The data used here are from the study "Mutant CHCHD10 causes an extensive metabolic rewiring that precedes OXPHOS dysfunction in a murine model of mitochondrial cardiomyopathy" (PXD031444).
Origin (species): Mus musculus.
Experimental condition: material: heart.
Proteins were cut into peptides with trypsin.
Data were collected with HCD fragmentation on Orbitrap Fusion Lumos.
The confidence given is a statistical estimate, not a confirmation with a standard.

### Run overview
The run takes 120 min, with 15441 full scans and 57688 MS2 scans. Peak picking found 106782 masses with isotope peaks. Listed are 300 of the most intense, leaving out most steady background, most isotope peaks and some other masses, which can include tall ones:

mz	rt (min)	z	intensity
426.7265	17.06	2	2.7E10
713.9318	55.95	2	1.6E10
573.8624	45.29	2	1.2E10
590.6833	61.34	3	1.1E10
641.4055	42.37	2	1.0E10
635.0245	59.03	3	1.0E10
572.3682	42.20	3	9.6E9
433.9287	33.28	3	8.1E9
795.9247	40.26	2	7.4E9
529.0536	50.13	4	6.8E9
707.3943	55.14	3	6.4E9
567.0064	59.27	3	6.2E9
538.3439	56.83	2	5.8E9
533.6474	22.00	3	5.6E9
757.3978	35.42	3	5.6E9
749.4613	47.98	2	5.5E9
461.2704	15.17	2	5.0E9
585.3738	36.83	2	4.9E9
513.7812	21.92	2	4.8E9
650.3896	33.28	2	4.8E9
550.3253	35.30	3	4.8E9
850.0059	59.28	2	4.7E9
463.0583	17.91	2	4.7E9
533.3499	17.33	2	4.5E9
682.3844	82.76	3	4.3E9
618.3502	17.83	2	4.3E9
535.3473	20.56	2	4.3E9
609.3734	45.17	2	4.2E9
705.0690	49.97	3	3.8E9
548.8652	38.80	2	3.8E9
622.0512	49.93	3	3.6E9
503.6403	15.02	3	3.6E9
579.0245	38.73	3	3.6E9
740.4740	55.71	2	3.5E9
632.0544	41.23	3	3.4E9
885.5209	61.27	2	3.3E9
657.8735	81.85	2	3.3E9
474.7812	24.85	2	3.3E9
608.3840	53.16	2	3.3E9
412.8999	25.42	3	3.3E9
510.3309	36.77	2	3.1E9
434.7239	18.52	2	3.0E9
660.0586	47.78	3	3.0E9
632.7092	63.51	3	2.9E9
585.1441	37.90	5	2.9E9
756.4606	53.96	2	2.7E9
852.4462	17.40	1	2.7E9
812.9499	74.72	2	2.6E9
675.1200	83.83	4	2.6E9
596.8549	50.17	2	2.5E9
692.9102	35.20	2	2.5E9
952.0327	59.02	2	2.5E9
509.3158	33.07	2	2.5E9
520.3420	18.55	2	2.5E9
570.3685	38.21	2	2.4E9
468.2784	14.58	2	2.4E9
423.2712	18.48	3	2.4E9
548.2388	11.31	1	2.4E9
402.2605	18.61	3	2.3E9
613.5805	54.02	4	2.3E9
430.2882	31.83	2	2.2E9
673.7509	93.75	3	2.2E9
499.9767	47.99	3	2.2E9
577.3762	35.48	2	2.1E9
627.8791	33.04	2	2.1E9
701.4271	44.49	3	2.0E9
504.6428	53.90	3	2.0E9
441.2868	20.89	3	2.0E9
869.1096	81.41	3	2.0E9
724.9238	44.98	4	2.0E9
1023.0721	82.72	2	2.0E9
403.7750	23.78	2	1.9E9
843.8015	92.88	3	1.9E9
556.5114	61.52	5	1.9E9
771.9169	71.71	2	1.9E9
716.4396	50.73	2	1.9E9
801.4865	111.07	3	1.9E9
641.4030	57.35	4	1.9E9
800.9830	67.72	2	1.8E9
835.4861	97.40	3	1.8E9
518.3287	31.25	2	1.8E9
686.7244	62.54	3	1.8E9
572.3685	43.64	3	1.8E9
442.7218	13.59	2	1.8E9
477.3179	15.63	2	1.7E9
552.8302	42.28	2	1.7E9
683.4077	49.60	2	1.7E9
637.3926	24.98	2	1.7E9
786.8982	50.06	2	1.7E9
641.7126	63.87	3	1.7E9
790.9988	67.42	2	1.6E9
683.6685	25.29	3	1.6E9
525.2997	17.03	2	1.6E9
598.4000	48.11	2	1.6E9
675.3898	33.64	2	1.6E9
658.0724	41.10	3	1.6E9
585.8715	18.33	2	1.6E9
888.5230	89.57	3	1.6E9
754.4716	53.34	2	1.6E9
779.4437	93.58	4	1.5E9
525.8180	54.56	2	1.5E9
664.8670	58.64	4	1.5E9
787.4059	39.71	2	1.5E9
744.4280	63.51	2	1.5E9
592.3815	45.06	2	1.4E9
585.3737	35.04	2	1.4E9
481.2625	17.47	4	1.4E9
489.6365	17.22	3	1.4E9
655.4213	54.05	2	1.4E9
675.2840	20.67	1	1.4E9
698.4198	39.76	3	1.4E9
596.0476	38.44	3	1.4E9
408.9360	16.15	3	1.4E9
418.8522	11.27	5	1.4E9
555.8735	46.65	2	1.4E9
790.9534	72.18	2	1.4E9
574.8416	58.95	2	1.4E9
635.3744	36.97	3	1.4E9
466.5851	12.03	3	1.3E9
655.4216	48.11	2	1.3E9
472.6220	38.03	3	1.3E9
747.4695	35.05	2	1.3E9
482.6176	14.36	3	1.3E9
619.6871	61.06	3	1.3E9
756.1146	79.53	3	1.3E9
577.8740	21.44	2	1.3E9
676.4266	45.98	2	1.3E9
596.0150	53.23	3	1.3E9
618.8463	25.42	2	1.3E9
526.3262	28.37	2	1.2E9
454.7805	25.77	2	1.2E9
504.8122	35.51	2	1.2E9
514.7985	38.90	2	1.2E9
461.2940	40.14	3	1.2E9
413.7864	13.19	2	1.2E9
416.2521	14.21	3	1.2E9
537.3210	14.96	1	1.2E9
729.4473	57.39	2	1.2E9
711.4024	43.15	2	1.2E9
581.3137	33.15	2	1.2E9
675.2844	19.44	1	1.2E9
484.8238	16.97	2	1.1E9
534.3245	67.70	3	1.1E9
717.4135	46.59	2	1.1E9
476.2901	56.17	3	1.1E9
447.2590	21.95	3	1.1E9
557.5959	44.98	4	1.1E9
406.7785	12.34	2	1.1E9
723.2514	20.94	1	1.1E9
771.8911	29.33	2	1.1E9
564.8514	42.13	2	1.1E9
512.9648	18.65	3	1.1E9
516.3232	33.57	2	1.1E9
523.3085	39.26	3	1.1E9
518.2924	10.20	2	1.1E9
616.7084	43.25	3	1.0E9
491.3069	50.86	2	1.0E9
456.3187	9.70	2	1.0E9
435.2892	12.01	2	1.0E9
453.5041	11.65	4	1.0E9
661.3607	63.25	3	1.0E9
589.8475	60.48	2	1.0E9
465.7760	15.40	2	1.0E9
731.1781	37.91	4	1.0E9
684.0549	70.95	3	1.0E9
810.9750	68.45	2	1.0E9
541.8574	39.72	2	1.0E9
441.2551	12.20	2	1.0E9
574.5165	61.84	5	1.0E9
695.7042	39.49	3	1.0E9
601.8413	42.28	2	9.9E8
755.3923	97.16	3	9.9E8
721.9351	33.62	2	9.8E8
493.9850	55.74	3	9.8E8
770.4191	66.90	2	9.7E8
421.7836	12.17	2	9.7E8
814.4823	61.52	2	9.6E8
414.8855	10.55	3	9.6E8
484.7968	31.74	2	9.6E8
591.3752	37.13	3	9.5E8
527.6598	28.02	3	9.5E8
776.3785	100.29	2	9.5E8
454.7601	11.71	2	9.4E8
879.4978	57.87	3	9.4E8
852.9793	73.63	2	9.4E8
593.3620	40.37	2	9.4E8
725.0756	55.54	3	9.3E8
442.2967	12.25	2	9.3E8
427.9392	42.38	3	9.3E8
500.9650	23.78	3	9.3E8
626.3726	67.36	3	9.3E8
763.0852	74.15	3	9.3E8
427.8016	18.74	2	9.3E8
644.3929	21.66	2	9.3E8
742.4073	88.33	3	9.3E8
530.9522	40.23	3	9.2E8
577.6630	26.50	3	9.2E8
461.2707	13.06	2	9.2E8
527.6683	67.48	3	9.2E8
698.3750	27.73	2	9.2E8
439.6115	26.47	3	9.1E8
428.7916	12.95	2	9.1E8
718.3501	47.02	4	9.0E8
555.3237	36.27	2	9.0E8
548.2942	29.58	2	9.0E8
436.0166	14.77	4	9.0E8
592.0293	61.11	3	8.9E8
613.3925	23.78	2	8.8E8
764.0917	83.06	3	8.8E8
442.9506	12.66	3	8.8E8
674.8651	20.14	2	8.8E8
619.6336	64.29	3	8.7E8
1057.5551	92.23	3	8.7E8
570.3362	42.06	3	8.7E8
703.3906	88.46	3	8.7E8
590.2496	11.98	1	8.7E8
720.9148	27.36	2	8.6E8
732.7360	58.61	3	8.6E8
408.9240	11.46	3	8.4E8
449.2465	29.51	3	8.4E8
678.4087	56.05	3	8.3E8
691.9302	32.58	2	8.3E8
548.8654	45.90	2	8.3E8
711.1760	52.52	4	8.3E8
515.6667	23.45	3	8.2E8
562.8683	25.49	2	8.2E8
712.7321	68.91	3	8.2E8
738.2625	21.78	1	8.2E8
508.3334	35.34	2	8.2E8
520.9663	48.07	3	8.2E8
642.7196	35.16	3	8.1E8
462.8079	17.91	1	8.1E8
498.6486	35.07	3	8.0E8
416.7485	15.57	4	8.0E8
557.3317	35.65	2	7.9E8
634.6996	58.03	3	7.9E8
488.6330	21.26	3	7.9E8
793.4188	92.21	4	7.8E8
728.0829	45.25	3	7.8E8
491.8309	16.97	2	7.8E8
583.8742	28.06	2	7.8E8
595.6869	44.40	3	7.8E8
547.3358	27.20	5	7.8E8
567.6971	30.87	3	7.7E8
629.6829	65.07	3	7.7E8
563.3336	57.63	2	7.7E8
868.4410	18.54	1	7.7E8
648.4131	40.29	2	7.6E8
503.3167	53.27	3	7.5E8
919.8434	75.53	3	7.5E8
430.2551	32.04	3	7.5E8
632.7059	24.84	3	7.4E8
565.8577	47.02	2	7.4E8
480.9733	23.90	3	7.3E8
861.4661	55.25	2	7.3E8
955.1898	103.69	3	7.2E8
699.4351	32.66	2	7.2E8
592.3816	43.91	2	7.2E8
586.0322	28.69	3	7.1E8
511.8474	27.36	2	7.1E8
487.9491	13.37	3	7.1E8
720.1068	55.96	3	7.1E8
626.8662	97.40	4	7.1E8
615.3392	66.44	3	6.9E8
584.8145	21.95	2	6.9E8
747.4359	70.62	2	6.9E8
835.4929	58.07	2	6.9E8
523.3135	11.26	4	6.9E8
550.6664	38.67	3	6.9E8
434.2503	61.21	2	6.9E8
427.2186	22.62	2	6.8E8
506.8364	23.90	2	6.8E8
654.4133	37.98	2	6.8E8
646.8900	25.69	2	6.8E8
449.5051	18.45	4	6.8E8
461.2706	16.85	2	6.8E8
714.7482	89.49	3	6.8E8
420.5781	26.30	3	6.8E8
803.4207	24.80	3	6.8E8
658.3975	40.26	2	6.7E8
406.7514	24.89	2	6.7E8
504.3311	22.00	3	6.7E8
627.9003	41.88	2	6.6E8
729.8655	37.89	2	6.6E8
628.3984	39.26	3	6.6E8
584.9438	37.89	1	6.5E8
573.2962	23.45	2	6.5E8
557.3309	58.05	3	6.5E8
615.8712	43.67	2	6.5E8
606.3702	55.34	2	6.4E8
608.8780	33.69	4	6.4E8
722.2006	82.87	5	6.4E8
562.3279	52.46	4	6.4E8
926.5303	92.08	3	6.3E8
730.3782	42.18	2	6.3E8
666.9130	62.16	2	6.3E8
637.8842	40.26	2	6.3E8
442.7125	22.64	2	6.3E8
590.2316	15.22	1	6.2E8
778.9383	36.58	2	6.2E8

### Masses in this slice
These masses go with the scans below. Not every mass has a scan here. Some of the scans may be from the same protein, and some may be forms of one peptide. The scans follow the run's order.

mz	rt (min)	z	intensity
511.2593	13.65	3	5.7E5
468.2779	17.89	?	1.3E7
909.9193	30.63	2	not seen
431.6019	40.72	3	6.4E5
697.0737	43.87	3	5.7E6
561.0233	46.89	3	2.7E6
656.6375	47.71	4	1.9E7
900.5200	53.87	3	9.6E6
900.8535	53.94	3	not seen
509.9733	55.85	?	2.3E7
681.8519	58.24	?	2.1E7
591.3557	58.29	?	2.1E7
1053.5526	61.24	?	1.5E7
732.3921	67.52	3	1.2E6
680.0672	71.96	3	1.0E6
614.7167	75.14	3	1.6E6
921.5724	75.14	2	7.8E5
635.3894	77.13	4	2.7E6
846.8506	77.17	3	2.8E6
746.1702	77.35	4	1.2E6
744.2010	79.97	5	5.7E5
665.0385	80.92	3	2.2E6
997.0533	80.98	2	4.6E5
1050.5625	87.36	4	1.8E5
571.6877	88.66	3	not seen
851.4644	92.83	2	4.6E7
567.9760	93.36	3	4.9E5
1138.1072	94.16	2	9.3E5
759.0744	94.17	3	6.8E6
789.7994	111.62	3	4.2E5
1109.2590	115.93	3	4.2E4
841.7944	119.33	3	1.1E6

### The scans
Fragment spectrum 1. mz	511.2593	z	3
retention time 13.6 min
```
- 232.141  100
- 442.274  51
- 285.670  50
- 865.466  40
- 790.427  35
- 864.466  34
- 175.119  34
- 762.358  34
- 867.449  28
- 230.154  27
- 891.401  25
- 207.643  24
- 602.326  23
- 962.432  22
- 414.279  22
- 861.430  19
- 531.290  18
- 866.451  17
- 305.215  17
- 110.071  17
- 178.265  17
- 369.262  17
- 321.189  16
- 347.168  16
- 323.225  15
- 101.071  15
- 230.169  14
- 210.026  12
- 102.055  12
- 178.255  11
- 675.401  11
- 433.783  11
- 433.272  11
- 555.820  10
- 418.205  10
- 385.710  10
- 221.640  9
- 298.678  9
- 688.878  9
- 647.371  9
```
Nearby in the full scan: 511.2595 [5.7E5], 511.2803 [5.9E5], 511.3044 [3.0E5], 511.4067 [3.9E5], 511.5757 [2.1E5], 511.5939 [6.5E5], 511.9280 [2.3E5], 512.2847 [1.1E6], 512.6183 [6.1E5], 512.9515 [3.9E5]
Assignment: [+304.2071]-HQAEC[+57.0215]ALNER, 0.99
From: Cytoplasmic protein NCK2 (Nck2, O55033)
Ion assignments: Q immonium at 101.071, E immonium at 102.055, H immonium at 110.071, y1 at 175.119, b1++ at 221.640, b2++ at 285.670, whole tag at 305.215, b3++ at 321.189, b4++ at 385.710, a1 at 414.279, y3 at 418.205, b1 at 442.274, y4 at 531.290, y5 at 602.326, y6 at 762.358, y7 at 891.401, y8 at 962.432

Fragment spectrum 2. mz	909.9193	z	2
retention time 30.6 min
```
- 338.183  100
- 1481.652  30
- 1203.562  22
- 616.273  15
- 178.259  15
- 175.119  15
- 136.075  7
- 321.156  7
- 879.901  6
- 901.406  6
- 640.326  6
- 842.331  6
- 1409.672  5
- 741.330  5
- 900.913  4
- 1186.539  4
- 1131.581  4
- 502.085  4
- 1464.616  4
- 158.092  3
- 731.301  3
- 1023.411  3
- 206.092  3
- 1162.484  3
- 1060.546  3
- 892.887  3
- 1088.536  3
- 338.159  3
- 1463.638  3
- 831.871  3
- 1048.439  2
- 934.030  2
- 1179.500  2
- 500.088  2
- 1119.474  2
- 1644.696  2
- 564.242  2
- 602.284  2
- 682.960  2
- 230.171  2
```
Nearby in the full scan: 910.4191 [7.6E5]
Assignment: [+304.2071]-GYDRYEDYDYR, 0.99
From: Transformer-2 protein homolog alpha (Tra2a, Q6PFR5)
Ion assignments: Y immonium at 136.075, y1-NH3 at 158.092, y1 at 175.119, y2-NH3 at 321.156, y2 at 338.183, internal DRYE at 564.242, b7++ at 602.284, y4 at 616.273, b3 at 640.326, y5 at 731.301, b9++ at 741.330, y6-H2O at 842.331, p-H2O++ at 900.913, p-NH3++ at 901.406, y7 at 1023.411, a6 at 1060.546, b6 at 1088.536, y8-NH3 at 1162.484, y8 at 1179.500, b7-NH3 at 1186.539, b7 at 1203.562, b9-H2O at 1463.638, b9-NH3 at 1464.616, b9 at 1481.652

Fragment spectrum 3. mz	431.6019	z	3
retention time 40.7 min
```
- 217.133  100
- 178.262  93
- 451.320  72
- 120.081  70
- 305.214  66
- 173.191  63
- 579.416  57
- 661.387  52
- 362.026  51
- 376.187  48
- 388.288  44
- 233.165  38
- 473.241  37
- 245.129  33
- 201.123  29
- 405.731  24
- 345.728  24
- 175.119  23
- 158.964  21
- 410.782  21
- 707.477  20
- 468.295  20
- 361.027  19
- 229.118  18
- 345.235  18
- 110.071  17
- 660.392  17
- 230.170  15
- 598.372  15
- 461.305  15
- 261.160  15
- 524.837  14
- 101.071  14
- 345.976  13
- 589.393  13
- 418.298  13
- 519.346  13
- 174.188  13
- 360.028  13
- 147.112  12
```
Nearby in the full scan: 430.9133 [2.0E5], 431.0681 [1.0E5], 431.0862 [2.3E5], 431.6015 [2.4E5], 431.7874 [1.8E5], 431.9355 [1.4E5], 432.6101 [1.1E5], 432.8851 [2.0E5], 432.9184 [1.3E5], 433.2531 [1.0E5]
Assignment: none found

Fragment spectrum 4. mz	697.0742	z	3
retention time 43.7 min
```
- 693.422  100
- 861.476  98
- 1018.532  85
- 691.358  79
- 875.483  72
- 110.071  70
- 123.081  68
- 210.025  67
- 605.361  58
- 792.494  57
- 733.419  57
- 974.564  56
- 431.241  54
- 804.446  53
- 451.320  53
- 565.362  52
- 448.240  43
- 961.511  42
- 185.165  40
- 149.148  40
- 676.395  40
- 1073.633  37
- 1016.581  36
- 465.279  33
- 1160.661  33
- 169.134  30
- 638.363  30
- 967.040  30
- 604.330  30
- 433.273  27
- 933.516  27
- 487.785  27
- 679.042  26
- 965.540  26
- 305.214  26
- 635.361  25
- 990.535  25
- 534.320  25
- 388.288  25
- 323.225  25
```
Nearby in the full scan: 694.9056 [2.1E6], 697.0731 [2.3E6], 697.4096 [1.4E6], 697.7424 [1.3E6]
Assignment: [+304.2071]-QTAQQIVSHVQNK[+304.2071], 0.99
From: Constitutive coactivator of PPAR-gamma-like protein 1 (FAM120A, Q6A0A9)
Ion assignments: H immonium at 110.071, whole tag at 305.214, b1 at 433.273, y1 at 451.320, y5++ at 465.279, b2 at 534.320, y2 at 565.362, b3 at 605.361, y3-NH3 at 676.395, y3 at 693.422, b4 at 733.419, y4 at 792.494, b5 at 861.476, b6 at 974.564, y6 at 1016.581, b7 at 1073.633, b8 at 1160.661

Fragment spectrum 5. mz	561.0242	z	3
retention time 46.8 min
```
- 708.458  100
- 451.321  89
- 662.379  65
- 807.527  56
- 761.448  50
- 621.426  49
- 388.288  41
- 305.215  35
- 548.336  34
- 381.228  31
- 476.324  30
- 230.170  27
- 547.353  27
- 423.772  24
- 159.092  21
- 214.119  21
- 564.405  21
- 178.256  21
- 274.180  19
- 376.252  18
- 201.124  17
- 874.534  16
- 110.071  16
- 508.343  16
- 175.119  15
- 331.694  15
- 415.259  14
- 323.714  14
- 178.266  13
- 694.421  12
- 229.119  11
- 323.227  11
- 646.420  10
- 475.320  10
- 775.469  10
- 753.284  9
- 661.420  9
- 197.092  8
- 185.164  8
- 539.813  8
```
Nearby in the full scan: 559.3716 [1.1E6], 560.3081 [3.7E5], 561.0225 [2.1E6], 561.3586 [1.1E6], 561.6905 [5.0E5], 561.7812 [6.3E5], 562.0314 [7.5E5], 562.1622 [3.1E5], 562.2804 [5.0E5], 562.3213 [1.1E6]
Assignment: VNK[+304.2071]DIVSGLK[+304.2071], 0.99
From: Rho GDP-dissociation inhibitor 2 (Arhgdib, Q61599)
Ion assignments: b2-NH3 at 197.092, internal DI-CO at 201.124, b2 at 214.119, internal DI at 229.119, whole tag at 305.215, b3++ at 323.714, b4++ at 381.228, y1 at 451.321, internal NK[+304.2071] at 547.353, internal K[+304.2071]D at 548.336, y2 at 564.405, y3 at 621.426, b3 at 646.420, internal K[+304.2071]DI at 661.420, internal NK[+304.2071]D at 662.379, y4 at 708.458, b4 at 761.448, internal NK[+304.2071]DI at 775.469, y5 at 807.527, b5 at 874.534

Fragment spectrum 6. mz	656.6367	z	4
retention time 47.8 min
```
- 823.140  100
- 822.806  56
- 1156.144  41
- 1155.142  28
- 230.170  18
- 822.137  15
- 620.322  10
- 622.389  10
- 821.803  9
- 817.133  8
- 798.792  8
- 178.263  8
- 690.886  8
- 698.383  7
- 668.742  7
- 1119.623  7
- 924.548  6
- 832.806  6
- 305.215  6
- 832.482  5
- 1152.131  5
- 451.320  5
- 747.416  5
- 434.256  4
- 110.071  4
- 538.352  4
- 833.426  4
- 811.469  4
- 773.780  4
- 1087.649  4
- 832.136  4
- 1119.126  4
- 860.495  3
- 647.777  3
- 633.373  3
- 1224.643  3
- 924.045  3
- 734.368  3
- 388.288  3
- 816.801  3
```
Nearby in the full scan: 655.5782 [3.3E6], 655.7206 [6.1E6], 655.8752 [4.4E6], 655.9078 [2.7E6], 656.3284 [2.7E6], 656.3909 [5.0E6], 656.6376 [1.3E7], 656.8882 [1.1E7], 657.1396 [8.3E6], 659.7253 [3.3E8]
Assignment: [+304.2071]-EADNVK[+304.2071]DK[+304.2071]LC[+57.0215]SK[+304.2071], 0.99
From: Protein canopy homolog 2 (Cnpy2, Q9QXT0)
Ion assignments: whole tag at 305.215, b1 at 434.256, y1 at 451.320, y2 at 538.352, b3 at 620.322, y5++ at 622.389, b6++ at 633.373, y9+++ at 668.742, b7++ at 690.886, y3 at 698.383, b4 at 734.368, y4 at 811.469, b5 at 833.426

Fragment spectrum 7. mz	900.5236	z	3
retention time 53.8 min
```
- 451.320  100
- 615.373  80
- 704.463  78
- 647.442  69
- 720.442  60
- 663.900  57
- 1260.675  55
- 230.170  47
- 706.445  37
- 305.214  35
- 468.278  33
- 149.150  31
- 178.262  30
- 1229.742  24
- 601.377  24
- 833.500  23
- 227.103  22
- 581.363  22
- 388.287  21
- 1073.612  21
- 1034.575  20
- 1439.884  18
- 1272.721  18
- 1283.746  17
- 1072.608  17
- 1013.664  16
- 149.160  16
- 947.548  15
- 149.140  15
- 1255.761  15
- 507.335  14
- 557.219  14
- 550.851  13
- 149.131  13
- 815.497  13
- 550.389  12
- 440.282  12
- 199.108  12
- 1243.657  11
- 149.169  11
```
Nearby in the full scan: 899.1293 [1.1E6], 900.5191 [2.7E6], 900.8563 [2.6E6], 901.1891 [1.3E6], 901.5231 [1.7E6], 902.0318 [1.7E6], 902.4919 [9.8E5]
Assignment: [+304.2071]-YLK[+304.2071]SEPIPESNEGPVK[+304.2071], 0.99
From: Protein disulfide-isomerase A3 (Pdia3, P27773)
Ion assignments: internal EP-CO at 199.108, internal EP at 227.103, whole tag at 305.214, a1 at 440.282, y1 at 451.320, b1 at 468.278, b3++ at 507.335, y2 at 550.389, b4++ at 550.851, internal PESNE at 557.219, b2 at 581.363, b5++ at 615.373, y3 at 647.442, b6++ at 663.900, y4 at 704.463, b7++ at 720.442, y5-H2O at 815.497, y5 at 833.500, y6 at 947.548, b3 at 1013.664, y7 at 1034.575, b5 at 1229.742, y9-NH3 at 1243.657, y9 at 1260.675, b7 at 1439.884

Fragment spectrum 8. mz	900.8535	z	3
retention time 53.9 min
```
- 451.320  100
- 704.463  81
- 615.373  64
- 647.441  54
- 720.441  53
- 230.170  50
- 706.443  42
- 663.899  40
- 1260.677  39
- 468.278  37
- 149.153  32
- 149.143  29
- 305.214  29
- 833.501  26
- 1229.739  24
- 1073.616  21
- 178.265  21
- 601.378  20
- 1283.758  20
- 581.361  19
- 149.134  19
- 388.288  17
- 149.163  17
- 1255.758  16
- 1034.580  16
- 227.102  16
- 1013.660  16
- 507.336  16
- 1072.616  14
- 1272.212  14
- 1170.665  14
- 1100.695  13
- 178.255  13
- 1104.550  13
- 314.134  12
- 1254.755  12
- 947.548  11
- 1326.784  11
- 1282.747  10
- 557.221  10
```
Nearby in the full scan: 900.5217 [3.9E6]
Assignment: [+304.2071]-YLK[+304.2071]SEPIPESNEGPVK[+304.2071] selected as M+1, 0.99
From: Protein disulfide-isomerase A3 (Pdia3, P27773)
Ion assignments: internal EP at 227.102, whole tag at 305.214, internal SEP at 314.134, y1 at 451.320, b1 at 468.278, b3++ at 507.336, internal PESNE at 557.221, b2 at 581.361, b5++ at 615.373, y3 at 647.441, b6++ at 663.899, y4 at 704.463, b7++ at 720.441, y5 at 833.501, y6 at 947.548, b3 at 1013.660, y7 at 1034.580, b4 at 1100.695, b5 at 1229.739, y9 at 1260.677, b6 at 1326.784

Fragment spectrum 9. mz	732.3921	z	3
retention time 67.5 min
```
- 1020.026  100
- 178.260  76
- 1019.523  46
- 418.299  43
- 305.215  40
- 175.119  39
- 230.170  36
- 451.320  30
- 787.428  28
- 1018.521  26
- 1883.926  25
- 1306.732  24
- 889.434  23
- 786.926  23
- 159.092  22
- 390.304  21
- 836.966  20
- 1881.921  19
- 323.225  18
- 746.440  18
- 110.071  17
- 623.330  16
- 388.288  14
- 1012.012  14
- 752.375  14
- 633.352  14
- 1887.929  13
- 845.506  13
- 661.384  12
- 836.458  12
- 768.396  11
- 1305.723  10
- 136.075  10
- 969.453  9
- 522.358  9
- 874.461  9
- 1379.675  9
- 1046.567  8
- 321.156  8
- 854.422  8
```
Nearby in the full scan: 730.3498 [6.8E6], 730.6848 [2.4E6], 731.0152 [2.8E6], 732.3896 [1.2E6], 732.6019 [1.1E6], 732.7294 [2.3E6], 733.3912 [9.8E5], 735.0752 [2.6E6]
Assignment: no confident match

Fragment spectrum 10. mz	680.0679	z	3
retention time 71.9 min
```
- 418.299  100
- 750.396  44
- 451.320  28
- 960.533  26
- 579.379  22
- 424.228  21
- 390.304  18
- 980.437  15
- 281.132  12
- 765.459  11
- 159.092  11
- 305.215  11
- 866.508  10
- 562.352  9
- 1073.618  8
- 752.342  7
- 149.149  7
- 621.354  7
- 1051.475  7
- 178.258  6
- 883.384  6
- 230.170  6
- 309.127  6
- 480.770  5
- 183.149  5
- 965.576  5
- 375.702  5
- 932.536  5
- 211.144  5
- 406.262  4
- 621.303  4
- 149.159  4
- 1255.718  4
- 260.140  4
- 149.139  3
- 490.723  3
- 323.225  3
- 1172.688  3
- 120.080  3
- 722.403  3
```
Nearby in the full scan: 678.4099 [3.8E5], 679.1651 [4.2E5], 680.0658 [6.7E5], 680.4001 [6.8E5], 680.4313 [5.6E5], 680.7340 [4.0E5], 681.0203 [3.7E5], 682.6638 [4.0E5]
Assignment: [+304.2071]-TSQEPLIVTWQK[+304.2071], 0.99
From: OX-2 membrane glycoprotein (Cd200, O54901)
Ion assignments: W immonium at 159.092, internal PL-CO at 183.149, internal PL at 211.144, whole tag at 305.215, b1 at 406.262, y1 at 451.320, y2-NH3 at 562.352, y2 at 579.379, b3 at 621.354, a4 at 722.403, b4 at 750.396, y3 at 765.459, y4 at 866.508, a6 at 932.536, b6 at 960.533, y5 at 965.576, b7 at 1073.618, b8 at 1172.688, b9-H2O at 1255.718

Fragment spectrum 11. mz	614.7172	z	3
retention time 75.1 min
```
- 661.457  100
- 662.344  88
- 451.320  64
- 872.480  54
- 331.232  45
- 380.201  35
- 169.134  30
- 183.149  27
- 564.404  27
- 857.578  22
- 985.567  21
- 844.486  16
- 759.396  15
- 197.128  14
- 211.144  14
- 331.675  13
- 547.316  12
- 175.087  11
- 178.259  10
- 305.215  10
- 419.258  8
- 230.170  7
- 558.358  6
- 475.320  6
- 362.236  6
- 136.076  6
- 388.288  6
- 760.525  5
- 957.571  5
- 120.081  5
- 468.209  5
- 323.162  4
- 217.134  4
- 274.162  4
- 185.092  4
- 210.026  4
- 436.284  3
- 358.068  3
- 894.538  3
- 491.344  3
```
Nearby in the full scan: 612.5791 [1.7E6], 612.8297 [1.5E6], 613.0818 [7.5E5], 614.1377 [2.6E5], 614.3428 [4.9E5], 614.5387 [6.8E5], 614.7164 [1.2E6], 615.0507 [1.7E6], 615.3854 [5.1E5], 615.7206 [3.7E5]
Assignment: [+304.2071]-NQDPIIPVPLK[+304.2071], 0.99
From: Microtubule-associated protein 6 (Map6, Q7TSJ2)
Ion assignments: internal PV-CO at 169.134, internal PI-CO at 183.149, internal PV at 197.128, internal PI at 211.144, whole tag at 305.215, y3++ at 331.232, b1 at 419.258, y1 at 451.320, b2 at 547.316, y2 at 564.404, y3 at 661.457, b3 at 662.344, b4 at 759.396, y4 at 760.525, a5 at 844.486, y5 at 857.578, b5 at 872.480, a6 at 957.571, b6 at 985.567

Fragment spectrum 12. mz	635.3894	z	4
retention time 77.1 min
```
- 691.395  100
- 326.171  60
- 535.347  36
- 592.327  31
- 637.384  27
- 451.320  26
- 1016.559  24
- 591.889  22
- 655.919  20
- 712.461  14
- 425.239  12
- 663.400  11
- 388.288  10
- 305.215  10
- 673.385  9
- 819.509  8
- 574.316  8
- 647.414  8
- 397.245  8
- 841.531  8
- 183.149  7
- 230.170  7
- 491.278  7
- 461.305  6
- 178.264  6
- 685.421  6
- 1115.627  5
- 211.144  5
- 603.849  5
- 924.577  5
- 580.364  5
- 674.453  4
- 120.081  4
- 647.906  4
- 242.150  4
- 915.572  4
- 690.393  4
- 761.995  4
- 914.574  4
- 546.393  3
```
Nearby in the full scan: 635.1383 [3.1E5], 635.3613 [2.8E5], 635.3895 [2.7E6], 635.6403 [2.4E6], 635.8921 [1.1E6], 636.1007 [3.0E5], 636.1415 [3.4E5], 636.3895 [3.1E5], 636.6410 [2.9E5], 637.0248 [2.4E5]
Assignment: [+304.2071]-GETVPLDVLQIK[+304.2071]GEK[+304.2071], 0.99
From: Acylglycerol kinase, mitochondrial (Agk, Q9ESW4)
Ion assignments: internal PL-CO at 183.149, internal PL at 211.144, internal LQ at 242.150, whole tag at 305.215, internal PLD at 326.171, internal VPLD at 425.239, y1 at 451.320, b2 at 491.278, y4++ at 535.347, internal IK[+304.2071] at 546.393, b3-H2O at 574.316, y2 at 580.364, y5++ at 591.889, b3 at 592.327, y3 at 637.384, y6++ at 655.919, a4 at 663.400, b4-H2O at 673.385, internal QIK[+304.2071] at 674.453, b4 at 691.395, y7++ at 712.461, y8++ at 761.995, y9++ at 819.509, y11-H2O++ at 915.572, y11++ at 924.577, b7 at 1016.559, b8 at 1115.627

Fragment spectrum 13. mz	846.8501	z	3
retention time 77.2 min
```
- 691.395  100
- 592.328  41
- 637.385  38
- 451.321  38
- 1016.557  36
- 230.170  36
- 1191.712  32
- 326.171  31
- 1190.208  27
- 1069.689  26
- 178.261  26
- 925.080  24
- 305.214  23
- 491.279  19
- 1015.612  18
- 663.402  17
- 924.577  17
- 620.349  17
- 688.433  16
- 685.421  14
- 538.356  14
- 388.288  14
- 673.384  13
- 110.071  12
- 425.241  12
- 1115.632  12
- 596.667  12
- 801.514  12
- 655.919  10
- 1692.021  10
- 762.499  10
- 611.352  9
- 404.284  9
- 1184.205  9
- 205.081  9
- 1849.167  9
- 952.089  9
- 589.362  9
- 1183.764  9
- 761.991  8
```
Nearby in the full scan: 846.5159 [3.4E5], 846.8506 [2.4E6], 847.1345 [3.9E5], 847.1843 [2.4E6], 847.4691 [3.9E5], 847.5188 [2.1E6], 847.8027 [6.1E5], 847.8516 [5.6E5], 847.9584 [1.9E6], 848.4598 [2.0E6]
The same neutral mass as scan 12, at another charge and at about the same time. Recurring here: that scan's b4, b7, b8, y1, y3, y6++, y8++ and y11++.
Assignment: [+304.2071]-GETVPLDVLQIK[+304.2071]GEK[+304.2071], 0.99
From: Acylglycerol kinase, mitochondrial (Agk, Q9ESW4)
Ion assignments: whole tag at 305.214, internal PLD at 326.171, internal VPLD at 425.241, y1 at 451.321, b2 at 491.279, b3 at 592.328, y3 at 637.385, y6++ at 655.919, a4 at 663.402, b4-H2O at 673.384, b4 at 691.395, y8++ at 761.991, y8++ 13C at 762.499, y11++ at 924.577, y11++ 13C at 925.080, b7 at 1016.557, y4 at 1069.689, b8 at 1115.632

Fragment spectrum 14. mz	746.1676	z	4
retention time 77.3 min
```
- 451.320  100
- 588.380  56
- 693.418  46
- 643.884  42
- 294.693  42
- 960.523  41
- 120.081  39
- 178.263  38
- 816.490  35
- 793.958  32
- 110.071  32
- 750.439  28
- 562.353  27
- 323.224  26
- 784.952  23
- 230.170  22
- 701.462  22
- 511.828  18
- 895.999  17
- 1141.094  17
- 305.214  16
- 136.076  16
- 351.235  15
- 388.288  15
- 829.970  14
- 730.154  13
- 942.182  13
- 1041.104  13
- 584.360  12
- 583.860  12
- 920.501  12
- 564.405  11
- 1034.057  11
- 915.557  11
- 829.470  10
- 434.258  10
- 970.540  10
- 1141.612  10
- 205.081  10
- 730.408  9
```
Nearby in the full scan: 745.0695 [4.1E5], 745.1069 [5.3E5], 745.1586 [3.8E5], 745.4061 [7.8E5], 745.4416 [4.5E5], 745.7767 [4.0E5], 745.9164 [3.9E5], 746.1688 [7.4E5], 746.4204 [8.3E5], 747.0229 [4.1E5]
Assignment: [+304.2071]-EK[+304.2071]GVTYVNSFGEFVDLHK[+304.2071], 0.99
From: Thioredoxin reductase 3 (Txnrd3, Q99MD6)
Ion assignments: H immonium at 110.071, F immonium at 120.081, Y immonium at 136.076, y2++ at 294.693, whole tag at 305.214, y3++ at 351.235, b1 at 434.258, y1 at 451.320, b4++ at 511.828, b5++ at 562.353, y2 at 588.380, b6++ at 643.884, b7++ at 693.418, y3 at 701.462, b8++ at 750.439, b9-H2O++ at 784.952, b9++ at 793.958, y4 at 816.490, b11++ at 895.999, y5 at 915.557, b12++ at 960.523, b13++ at 1034.057, b15++ at 1141.094

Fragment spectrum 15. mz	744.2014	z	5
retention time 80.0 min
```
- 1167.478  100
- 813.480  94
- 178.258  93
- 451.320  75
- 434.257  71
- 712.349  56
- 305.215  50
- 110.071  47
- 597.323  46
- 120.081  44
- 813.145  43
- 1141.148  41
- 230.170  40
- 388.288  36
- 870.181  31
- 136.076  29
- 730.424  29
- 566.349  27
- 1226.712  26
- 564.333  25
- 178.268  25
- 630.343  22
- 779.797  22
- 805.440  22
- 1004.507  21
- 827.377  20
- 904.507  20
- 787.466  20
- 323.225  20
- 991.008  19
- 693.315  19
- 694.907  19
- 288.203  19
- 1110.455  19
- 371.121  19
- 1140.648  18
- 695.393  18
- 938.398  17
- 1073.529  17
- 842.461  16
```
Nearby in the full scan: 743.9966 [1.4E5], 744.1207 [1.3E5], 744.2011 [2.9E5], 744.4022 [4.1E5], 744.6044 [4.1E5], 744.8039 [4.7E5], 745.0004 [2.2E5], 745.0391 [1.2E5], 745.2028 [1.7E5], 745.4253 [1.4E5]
Assignment: [+304.2071]-EYDDN[-17.0265]GEGITIFRPLHLANK[+304.2071]FEDK[+304.2071], 0.70
From: Protein disulfide-isomerase A3 (Pdia3, P27773), if the peptide is right
Ion assignments: H immonium at 110.071, F immonium at 120.081, Y immonium at 136.076, whole tag at 305.215, b1 at 434.257, y1 at 451.320, y2 at 566.349, b2 at 597.323, y6++ at 694.907, y3 at 695.393, b3 at 712.349, y7++ at 730.424, y15+++ at 813.145, y15+++ 13C at 813.480, b4 at 827.377, y4 at 842.461, b15++ at 1004.507, b7 at 1110.455, b8 at 1167.478

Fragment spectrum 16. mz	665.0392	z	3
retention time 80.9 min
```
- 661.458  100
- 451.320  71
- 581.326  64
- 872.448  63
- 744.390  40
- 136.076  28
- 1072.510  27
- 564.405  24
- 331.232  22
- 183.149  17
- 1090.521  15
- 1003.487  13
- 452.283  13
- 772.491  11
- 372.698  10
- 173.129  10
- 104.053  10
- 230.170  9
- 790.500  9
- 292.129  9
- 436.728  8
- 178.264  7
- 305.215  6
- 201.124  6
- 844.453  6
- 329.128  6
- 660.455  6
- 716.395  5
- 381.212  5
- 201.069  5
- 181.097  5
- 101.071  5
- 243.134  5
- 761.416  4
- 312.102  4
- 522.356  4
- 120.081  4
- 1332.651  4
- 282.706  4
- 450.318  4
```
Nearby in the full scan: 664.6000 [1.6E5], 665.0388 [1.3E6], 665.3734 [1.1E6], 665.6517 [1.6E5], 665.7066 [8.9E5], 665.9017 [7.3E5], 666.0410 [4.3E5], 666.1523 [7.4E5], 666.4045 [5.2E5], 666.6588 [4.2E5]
Assignment: [+304.2071]-FEYQMSLEPIK[+304.2071], 0.99
From: Integrin alpha-1 (Itga1, Q3V3R4)
Ion assignments: Q immonium at 101.071, M immonium at 104.053, F immonium at 120.081, Y immonium at 136.076, internal SL-CO at 173.129, internal SL at 201.124, internal LE at 243.134, y2++ at 282.706, internal YQ at 292.129, whole tag at 305.215, y3++ at 331.232, y1 at 451.320, b1 at 452.283, y2 at 564.405, b2 at 581.326, y3 at 661.458, a3 at 716.395, b3 at 744.390, y4-H2O at 772.491, y4 at 790.500, a4 at 844.453, b4 at 872.448, b5 at 1003.487, b6-H2O at 1072.510, b6 at 1090.521, b8 at 1332.651

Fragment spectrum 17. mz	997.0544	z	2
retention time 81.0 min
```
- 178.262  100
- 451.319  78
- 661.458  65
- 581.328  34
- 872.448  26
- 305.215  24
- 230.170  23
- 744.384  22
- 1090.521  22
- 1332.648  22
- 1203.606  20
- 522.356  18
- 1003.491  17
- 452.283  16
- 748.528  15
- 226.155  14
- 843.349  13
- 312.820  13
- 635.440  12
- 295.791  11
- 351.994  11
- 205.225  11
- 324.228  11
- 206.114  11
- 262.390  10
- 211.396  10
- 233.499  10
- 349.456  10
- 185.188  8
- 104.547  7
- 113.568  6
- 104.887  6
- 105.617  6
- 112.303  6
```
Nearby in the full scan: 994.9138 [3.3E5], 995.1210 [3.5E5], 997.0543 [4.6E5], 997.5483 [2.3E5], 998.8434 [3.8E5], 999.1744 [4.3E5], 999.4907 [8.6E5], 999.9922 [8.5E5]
Same neutral mass as scan 16, at another charge and at about the same time. The peaks in common include scan 16's b2, b3, b4, b5, b6, b8, y1 and y3.
Assignment: [+304.2071]-FEYQMSLEPIK[+304.2071], 0.99
From: Integrin alpha-1 (Itga1, Q3V3R4)
Ion assignments: whole tag at 305.215, y1 at 451.319, b1 at 452.283, b2 at 581.328, y3 at 661.458, b3 at 744.384, b4 at 872.448, b5 at 1003.491, b6 at 1090.521, b7 at 1203.606, b8 at 1332.648

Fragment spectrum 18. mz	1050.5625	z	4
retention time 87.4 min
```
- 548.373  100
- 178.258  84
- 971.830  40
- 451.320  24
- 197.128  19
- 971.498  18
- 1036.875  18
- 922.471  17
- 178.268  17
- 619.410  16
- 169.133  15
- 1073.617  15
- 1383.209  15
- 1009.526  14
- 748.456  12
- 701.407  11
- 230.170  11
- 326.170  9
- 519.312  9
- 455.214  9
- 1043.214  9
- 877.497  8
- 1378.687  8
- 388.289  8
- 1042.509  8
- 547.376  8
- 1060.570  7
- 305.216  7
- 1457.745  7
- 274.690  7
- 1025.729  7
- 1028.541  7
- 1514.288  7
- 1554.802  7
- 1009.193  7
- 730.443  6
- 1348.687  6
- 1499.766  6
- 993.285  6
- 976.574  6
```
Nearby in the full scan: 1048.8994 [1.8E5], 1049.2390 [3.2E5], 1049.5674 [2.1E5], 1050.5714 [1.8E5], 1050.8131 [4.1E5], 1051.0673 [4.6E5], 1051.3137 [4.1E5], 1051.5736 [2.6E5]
Assignment: [+304.2071]-VDK[+304.2071]ATFMVGSYGPRPEEYEFLTPVEEAPK[+304.2071], 0.90
From: Rho GDP-dissociation inhibitor 2 (Arhgdib, Q61599)
Ion assignments: internal PV-CO at 169.133, internal PV at 197.128, y2++ at 274.690, whole tag at 305.216, internal PVE at 326.170, y1 at 451.320, internal PVEE at 455.214, b2 at 519.312, y2 at 548.373, y3 at 619.410, b7++ at 701.407, y4-H2O at 730.443, y4 at 748.456, y5 at 877.497, b19+++ at 922.471, b20+++ at 971.498, b20+++ 13C at 971.830, b21+++ at 1009.193, b21+++ 13C at 1009.526, y7 at 1073.617, b19++ at 1383.209, b22-H2O++ at 1554.802

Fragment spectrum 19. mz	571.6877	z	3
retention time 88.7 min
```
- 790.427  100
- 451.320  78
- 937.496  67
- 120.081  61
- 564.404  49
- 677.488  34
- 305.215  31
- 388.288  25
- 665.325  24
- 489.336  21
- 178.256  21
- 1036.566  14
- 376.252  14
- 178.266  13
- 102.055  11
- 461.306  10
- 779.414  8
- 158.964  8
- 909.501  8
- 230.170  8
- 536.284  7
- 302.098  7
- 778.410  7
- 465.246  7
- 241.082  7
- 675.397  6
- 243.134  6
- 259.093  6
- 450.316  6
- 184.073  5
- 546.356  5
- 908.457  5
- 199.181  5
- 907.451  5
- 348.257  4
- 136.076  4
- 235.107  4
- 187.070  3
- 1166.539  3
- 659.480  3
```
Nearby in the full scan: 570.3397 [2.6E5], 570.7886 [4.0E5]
Assignment: [+304.2071]-AIGEDFVLLK[+304.2071], 0.99
From: Misshapen-like kinase 1 (Mink1, Q9JM52)
Ion assignments: E immonium at 102.055, F immonium at 120.081, internal GE at 187.070, internal GED at 302.098, whole tag at 305.215, a1 at 348.257, b1 at 376.252, y1 at 451.320, b2 at 489.336, b3 at 546.356, y2 at 564.404, y3-H2O at 659.480, b4 at 675.397, y3 at 677.488, b5 at 790.427, a6 at 909.501, b6 at 937.496, b7 at 1036.566

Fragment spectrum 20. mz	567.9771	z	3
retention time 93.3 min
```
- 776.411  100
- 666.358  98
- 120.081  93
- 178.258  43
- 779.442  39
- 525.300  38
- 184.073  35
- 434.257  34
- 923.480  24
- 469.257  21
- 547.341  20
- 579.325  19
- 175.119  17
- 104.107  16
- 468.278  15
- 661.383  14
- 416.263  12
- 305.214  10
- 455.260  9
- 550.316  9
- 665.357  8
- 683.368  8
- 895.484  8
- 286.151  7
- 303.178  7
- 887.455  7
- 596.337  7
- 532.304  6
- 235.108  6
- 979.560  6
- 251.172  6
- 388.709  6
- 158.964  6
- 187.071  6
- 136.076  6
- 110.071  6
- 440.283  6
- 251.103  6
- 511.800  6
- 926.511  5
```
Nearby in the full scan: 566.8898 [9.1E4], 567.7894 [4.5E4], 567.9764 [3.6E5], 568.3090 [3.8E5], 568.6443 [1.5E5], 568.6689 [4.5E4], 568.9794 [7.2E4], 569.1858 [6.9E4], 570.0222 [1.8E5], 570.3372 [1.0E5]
Assignment: [+304.2071]-ELNDFISYLQR, 0.99
From: Protein disulfide-isomerase A3 (Pdia3, P27773)
Ion assignments: F immonium at 120.081, Y immonium at 136.076, y1 at 175.119, internal SY at 251.103, y2-NH3 at 286.151, y2 at 303.178, whole tag at 305.214, y3 at 416.263, b1 at 434.257, b2 at 547.341, y4 at 579.325, b3 at 661.383, y5 at 666.358, b4 at 776.411, y6 at 779.442, a5 at 895.484, b5 at 923.480, y7 at 926.511

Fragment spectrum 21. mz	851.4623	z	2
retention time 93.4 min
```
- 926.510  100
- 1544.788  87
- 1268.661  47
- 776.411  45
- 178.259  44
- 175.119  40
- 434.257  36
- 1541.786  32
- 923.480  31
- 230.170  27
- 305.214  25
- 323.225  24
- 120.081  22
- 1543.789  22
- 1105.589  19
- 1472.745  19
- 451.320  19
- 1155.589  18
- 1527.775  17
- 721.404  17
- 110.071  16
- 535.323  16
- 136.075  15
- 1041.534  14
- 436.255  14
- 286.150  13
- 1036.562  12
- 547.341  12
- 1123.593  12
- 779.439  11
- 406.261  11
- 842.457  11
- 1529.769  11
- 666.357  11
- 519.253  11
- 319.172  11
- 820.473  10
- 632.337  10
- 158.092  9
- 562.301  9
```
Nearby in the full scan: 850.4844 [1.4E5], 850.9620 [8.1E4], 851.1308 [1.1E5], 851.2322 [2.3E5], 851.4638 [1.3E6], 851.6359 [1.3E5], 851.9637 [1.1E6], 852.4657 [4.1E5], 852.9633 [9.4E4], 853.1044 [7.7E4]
The same neutral mass as scan 20, in a different charge state and at about the same time. The peaks in common include that scan's b1, b2, b4, b5, y1, y5, y6 and y7.
Assignment: [+304.2071]-ELNDFISYLQR, 0.99
From: Protein disulfide-isomerase A3 (Pdia3, P27773)
Ion assignments: F immonium at 120.081, Y immonium at 136.075, y1-NH3 at 158.092, y1 at 175.119, y2-NH3 at 286.150, whole tag at 305.214, a1 at 406.261, b1 at 434.257, b2 at 547.341, y4-NH3 at 562.301, y5 at 666.357, b4 at 776.411, y6 at 779.439, p-H2O++ at 842.457, b5 at 923.480, y7 at 926.510, b6 at 1036.562, y8 at 1041.534, b7-H2O at 1105.589, b7 at 1123.593, y9 at 1155.589, y10 at 1268.661

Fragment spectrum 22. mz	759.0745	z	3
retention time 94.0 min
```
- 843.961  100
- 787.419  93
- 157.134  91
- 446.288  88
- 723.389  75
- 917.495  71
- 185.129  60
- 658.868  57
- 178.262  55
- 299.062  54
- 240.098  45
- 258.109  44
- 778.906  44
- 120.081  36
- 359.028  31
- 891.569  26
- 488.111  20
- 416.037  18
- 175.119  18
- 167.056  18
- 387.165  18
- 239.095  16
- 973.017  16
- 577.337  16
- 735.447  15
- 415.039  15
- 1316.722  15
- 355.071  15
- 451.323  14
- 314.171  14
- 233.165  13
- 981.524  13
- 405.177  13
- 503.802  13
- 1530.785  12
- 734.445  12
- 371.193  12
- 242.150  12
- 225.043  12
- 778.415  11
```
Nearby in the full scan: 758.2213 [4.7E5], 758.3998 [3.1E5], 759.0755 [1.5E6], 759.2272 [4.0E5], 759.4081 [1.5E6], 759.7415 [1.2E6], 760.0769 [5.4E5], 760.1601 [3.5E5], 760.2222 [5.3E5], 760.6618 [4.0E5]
Assignment: ALEQFLQEYFDGNLK[+304.2071]R, 0.99
From: Protein disulfide-isomerase A3 (Pdia3, P27773)
Ion assignments: F immonium at 120.081, a2 at 157.134, y1 at 175.119, b2 at 185.129, internal EQ-H2O at 240.098, internal LQ at 242.150, internal EQ at 258.109, b3 at 314.171, internal LEQ at 371.193, internal EQF-H2O at 387.165, internal EQF at 405.177, y5++ at 446.288, y6++ at 503.802, y7++ at 577.337, y8++ at 658.868, y9++ at 723.389, y10-H2O++ at 778.415, y10-NH3++ at 778.906, y10++ at 787.419, y11++ at 843.961, y5 at 891.569, y12++ at 917.495, y13-NH3++ at 973.017, y13++ at 981.524, y8 at 1316.722

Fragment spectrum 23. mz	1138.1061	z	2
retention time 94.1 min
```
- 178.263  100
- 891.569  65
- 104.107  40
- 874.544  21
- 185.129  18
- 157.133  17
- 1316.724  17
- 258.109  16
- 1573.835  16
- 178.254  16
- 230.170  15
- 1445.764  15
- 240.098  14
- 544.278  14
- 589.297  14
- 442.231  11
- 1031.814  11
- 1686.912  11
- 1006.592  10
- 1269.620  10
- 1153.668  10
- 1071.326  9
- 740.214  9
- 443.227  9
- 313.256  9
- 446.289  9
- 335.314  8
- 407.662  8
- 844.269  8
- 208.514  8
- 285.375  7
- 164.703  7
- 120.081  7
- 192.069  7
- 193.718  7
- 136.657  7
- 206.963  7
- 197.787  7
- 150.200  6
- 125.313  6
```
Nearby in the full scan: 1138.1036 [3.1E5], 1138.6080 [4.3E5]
Same neutral mass as scan 22, in a different charge state and at about the same time. Shared peaks include scan 22's b2, y5 and y8.
Assignment: ALEQFLQEYFDGNLK[+304.2071]R, 0.99
From: Protein disulfide-isomerase A3 (Pdia3, P27773)
Ion assignments: F immonium at 120.081, a2 at 157.133, b2 at 185.129, b4 at 442.231, b5 at 589.297, y5-NH3 at 874.544, y5 at 891.569, y6 at 1006.592, y7 at 1153.668, b10 at 1269.620, y8 at 1316.724, y9 at 1445.764, y10 at 1573.835, y11 at 1686.912

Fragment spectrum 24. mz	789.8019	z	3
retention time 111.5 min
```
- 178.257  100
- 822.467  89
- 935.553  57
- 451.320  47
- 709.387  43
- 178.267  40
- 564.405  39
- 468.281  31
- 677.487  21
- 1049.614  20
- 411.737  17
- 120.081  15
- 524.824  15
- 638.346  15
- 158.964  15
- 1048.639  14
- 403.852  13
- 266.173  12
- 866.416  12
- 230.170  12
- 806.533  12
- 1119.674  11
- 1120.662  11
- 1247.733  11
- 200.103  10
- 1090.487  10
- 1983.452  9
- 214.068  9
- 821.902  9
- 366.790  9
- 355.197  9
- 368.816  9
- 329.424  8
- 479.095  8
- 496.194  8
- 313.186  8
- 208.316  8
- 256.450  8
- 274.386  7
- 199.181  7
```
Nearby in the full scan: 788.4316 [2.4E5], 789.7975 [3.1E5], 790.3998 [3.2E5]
Assignment: [+304.2071]-FADAIILAQAGDAELLK[+304.2071], 0.99
From: Protein transport protein Sec31B (Sec31b, Q3TZ89)
Ion assignments: F immonium at 120.081, internal AQ at 200.103, internal LAQ at 313.186, y1 at 451.320, y2 at 564.405, b3 at 638.346, y3 at 677.487, b4 at 709.387, y4 at 806.533, b5 at 822.467, b6 at 935.553, b7 at 1048.639, y7 at 1049.614, b8 at 1119.674, y8 at 1120.662, b9 at 1247.733

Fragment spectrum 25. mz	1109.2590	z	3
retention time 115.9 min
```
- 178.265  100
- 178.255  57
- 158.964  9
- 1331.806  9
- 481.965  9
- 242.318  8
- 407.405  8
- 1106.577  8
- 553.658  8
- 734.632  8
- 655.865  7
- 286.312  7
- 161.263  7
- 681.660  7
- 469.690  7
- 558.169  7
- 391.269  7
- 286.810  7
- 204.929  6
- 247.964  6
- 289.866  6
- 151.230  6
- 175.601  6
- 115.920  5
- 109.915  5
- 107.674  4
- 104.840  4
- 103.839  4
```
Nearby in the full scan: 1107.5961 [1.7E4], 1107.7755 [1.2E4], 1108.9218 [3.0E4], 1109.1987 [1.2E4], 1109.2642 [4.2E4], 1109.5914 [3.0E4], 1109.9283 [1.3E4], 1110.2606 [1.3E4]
Assignment: unknown

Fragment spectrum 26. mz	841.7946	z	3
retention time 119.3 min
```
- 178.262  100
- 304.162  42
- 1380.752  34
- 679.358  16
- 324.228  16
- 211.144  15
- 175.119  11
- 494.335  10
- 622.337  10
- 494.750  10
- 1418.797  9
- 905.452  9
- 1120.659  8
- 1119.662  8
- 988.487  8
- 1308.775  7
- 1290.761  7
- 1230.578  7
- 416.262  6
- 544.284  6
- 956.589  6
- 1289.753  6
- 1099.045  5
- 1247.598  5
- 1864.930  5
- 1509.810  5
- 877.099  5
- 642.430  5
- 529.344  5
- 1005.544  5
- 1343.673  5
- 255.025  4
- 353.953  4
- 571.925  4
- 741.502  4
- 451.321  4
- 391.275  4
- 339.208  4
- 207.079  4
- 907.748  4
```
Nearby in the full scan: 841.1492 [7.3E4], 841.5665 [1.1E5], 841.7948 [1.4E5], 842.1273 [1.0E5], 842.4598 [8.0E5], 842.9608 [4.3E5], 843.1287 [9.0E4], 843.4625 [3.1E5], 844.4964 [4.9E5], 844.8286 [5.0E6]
Assignment: [+304.2071]-STEGPETVEGIYNTVLLAIGR, 0.99
From: Thioredoxin reductase 3 (Txnrd3, Q99MD6)
Ion assignments: y1 at 175.119, y4 at 416.262, y5 at 529.344, b3 at 622.337, y6 at 642.430, b4 at 679.358, y7 at 741.502, b6 at 905.452, y9 at 956.589, b7-H2O at 988.487, y10 at 1119.662, y10 13C at 1120.659, y12 at 1289.753, y12 13C at 1290.761, y13 at 1418.797, b15-NH3 at 1864.930

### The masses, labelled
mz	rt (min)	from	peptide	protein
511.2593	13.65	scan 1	[+304.2071]-HQAEC[+57.0215]ALNER	Nck2
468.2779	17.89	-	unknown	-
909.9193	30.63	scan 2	[+304.2071]-GYDRYEDYDYR	Tra2a
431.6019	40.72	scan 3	unknown	-
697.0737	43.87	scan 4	[+304.2071]-QTAQQIVSHVQNK[+304.2071]	FAM120A
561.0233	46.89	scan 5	VNK[+304.2071]DIVSGLK[+304.2071]	Arhgdib
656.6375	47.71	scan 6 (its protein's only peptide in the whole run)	[+304.2071]-EADNVK[+304.2071]DK[+304.2071]LC[+57.0215]SK[+304.2071]	Cnpy2 (rests on one peptide)
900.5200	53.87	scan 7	[+304.2071]-YLK[+304.2071]SEPIPESNEGPVK[+304.2071]	Pdia3
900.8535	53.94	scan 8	[+304.2071]-YLK[+304.2071]SEPIPESNEGPVK[+304.2071] selected as M+1	Pdia3
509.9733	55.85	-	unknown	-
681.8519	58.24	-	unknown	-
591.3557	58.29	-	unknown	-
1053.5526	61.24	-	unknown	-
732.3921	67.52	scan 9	unknown	-
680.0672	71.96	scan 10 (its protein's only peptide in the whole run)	[+304.2071]-TSQEPLIVTWQK[+304.2071]	Cd200 (rests on one peptide)
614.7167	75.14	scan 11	[+304.2071]-NQDPIIPVPLK[+304.2071]	Map6
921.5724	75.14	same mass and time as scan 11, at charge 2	[+304.2071]-NQDPIIPVPLK[+304.2071]	Map6
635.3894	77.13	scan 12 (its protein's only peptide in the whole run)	[+304.2071]-GETVPLDVLQIK[+304.2071]GEK[+304.2071]	Agk (rests on one peptide)
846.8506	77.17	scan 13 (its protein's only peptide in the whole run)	[+304.2071]-GETVPLDVLQIK[+304.2071]GEK[+304.2071]	Agk (rests on one peptide)
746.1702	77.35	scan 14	[+304.2071]-EK[+304.2071]GVTYVNSFGEFVDLHK[+304.2071]	Txnrd3
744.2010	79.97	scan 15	[+304.2071]-EYDDN[-17.0265]GEGITIFRPLHLANK[+304.2071]FEDK[+304.2071] (uncertain)	Pdia3, if the peptide is right
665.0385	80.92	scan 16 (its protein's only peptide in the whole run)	[+304.2071]-FEYQMSLEPIK[+304.2071]	Itga1 (rests on one peptide)
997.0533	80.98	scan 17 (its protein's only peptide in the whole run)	[+304.2071]-FEYQMSLEPIK[+304.2071]	Itga1 (rests on one peptide)
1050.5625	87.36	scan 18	[+304.2071]-VDK[+304.2071]ATFMVGSYGPRPEEYEFLTPVEEAPK[+304.2071]	Arhgdib
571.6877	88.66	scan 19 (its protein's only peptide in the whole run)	[+304.2071]-AIGEDFVLLK[+304.2071]	Mink1 (rests on one peptide)
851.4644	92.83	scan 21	[+304.2071]-ELNDFISYLQR	Pdia3
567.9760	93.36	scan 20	[+304.2071]-ELNDFISYLQR	Pdia3
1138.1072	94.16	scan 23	ALEQFLQEYFDGNLK[+304.2071]R	Pdia3
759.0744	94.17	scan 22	ALEQFLQEYFDGNLK[+304.2071]R	Pdia3
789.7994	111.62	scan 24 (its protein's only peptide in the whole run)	[+304.2071]-FADAIILAQAGDAELLK[+304.2071]	Sec31b (rests on one peptide)
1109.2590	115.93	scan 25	unknown	-
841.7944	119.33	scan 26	[+304.2071]-STEGPETVEGIYNTVLLAIGR	Txnrd3

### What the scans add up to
- Scans 5 and 18: 2 peptides of Rho GDP-dissociation inhibitor 2 (Arhgdib, Q61599). These scans cover residues 114-123 and 135-163 of its 200 residues.
- Scans 7, 8, 20, 21, 22 and 23: 3 peptides of Protein disulfide-isomerase A3 (Pdia3, P27773). These scans cover residues 348-379 and 472-482 of its 505 residues. Scan 15 may belong here too.
- Scans 14 and 26: 2 peptides of Thioredoxin reductase 3 (Txnrd3, Q99MD6). These scans cover residues 275-292 and 426-446 of its 652 residues.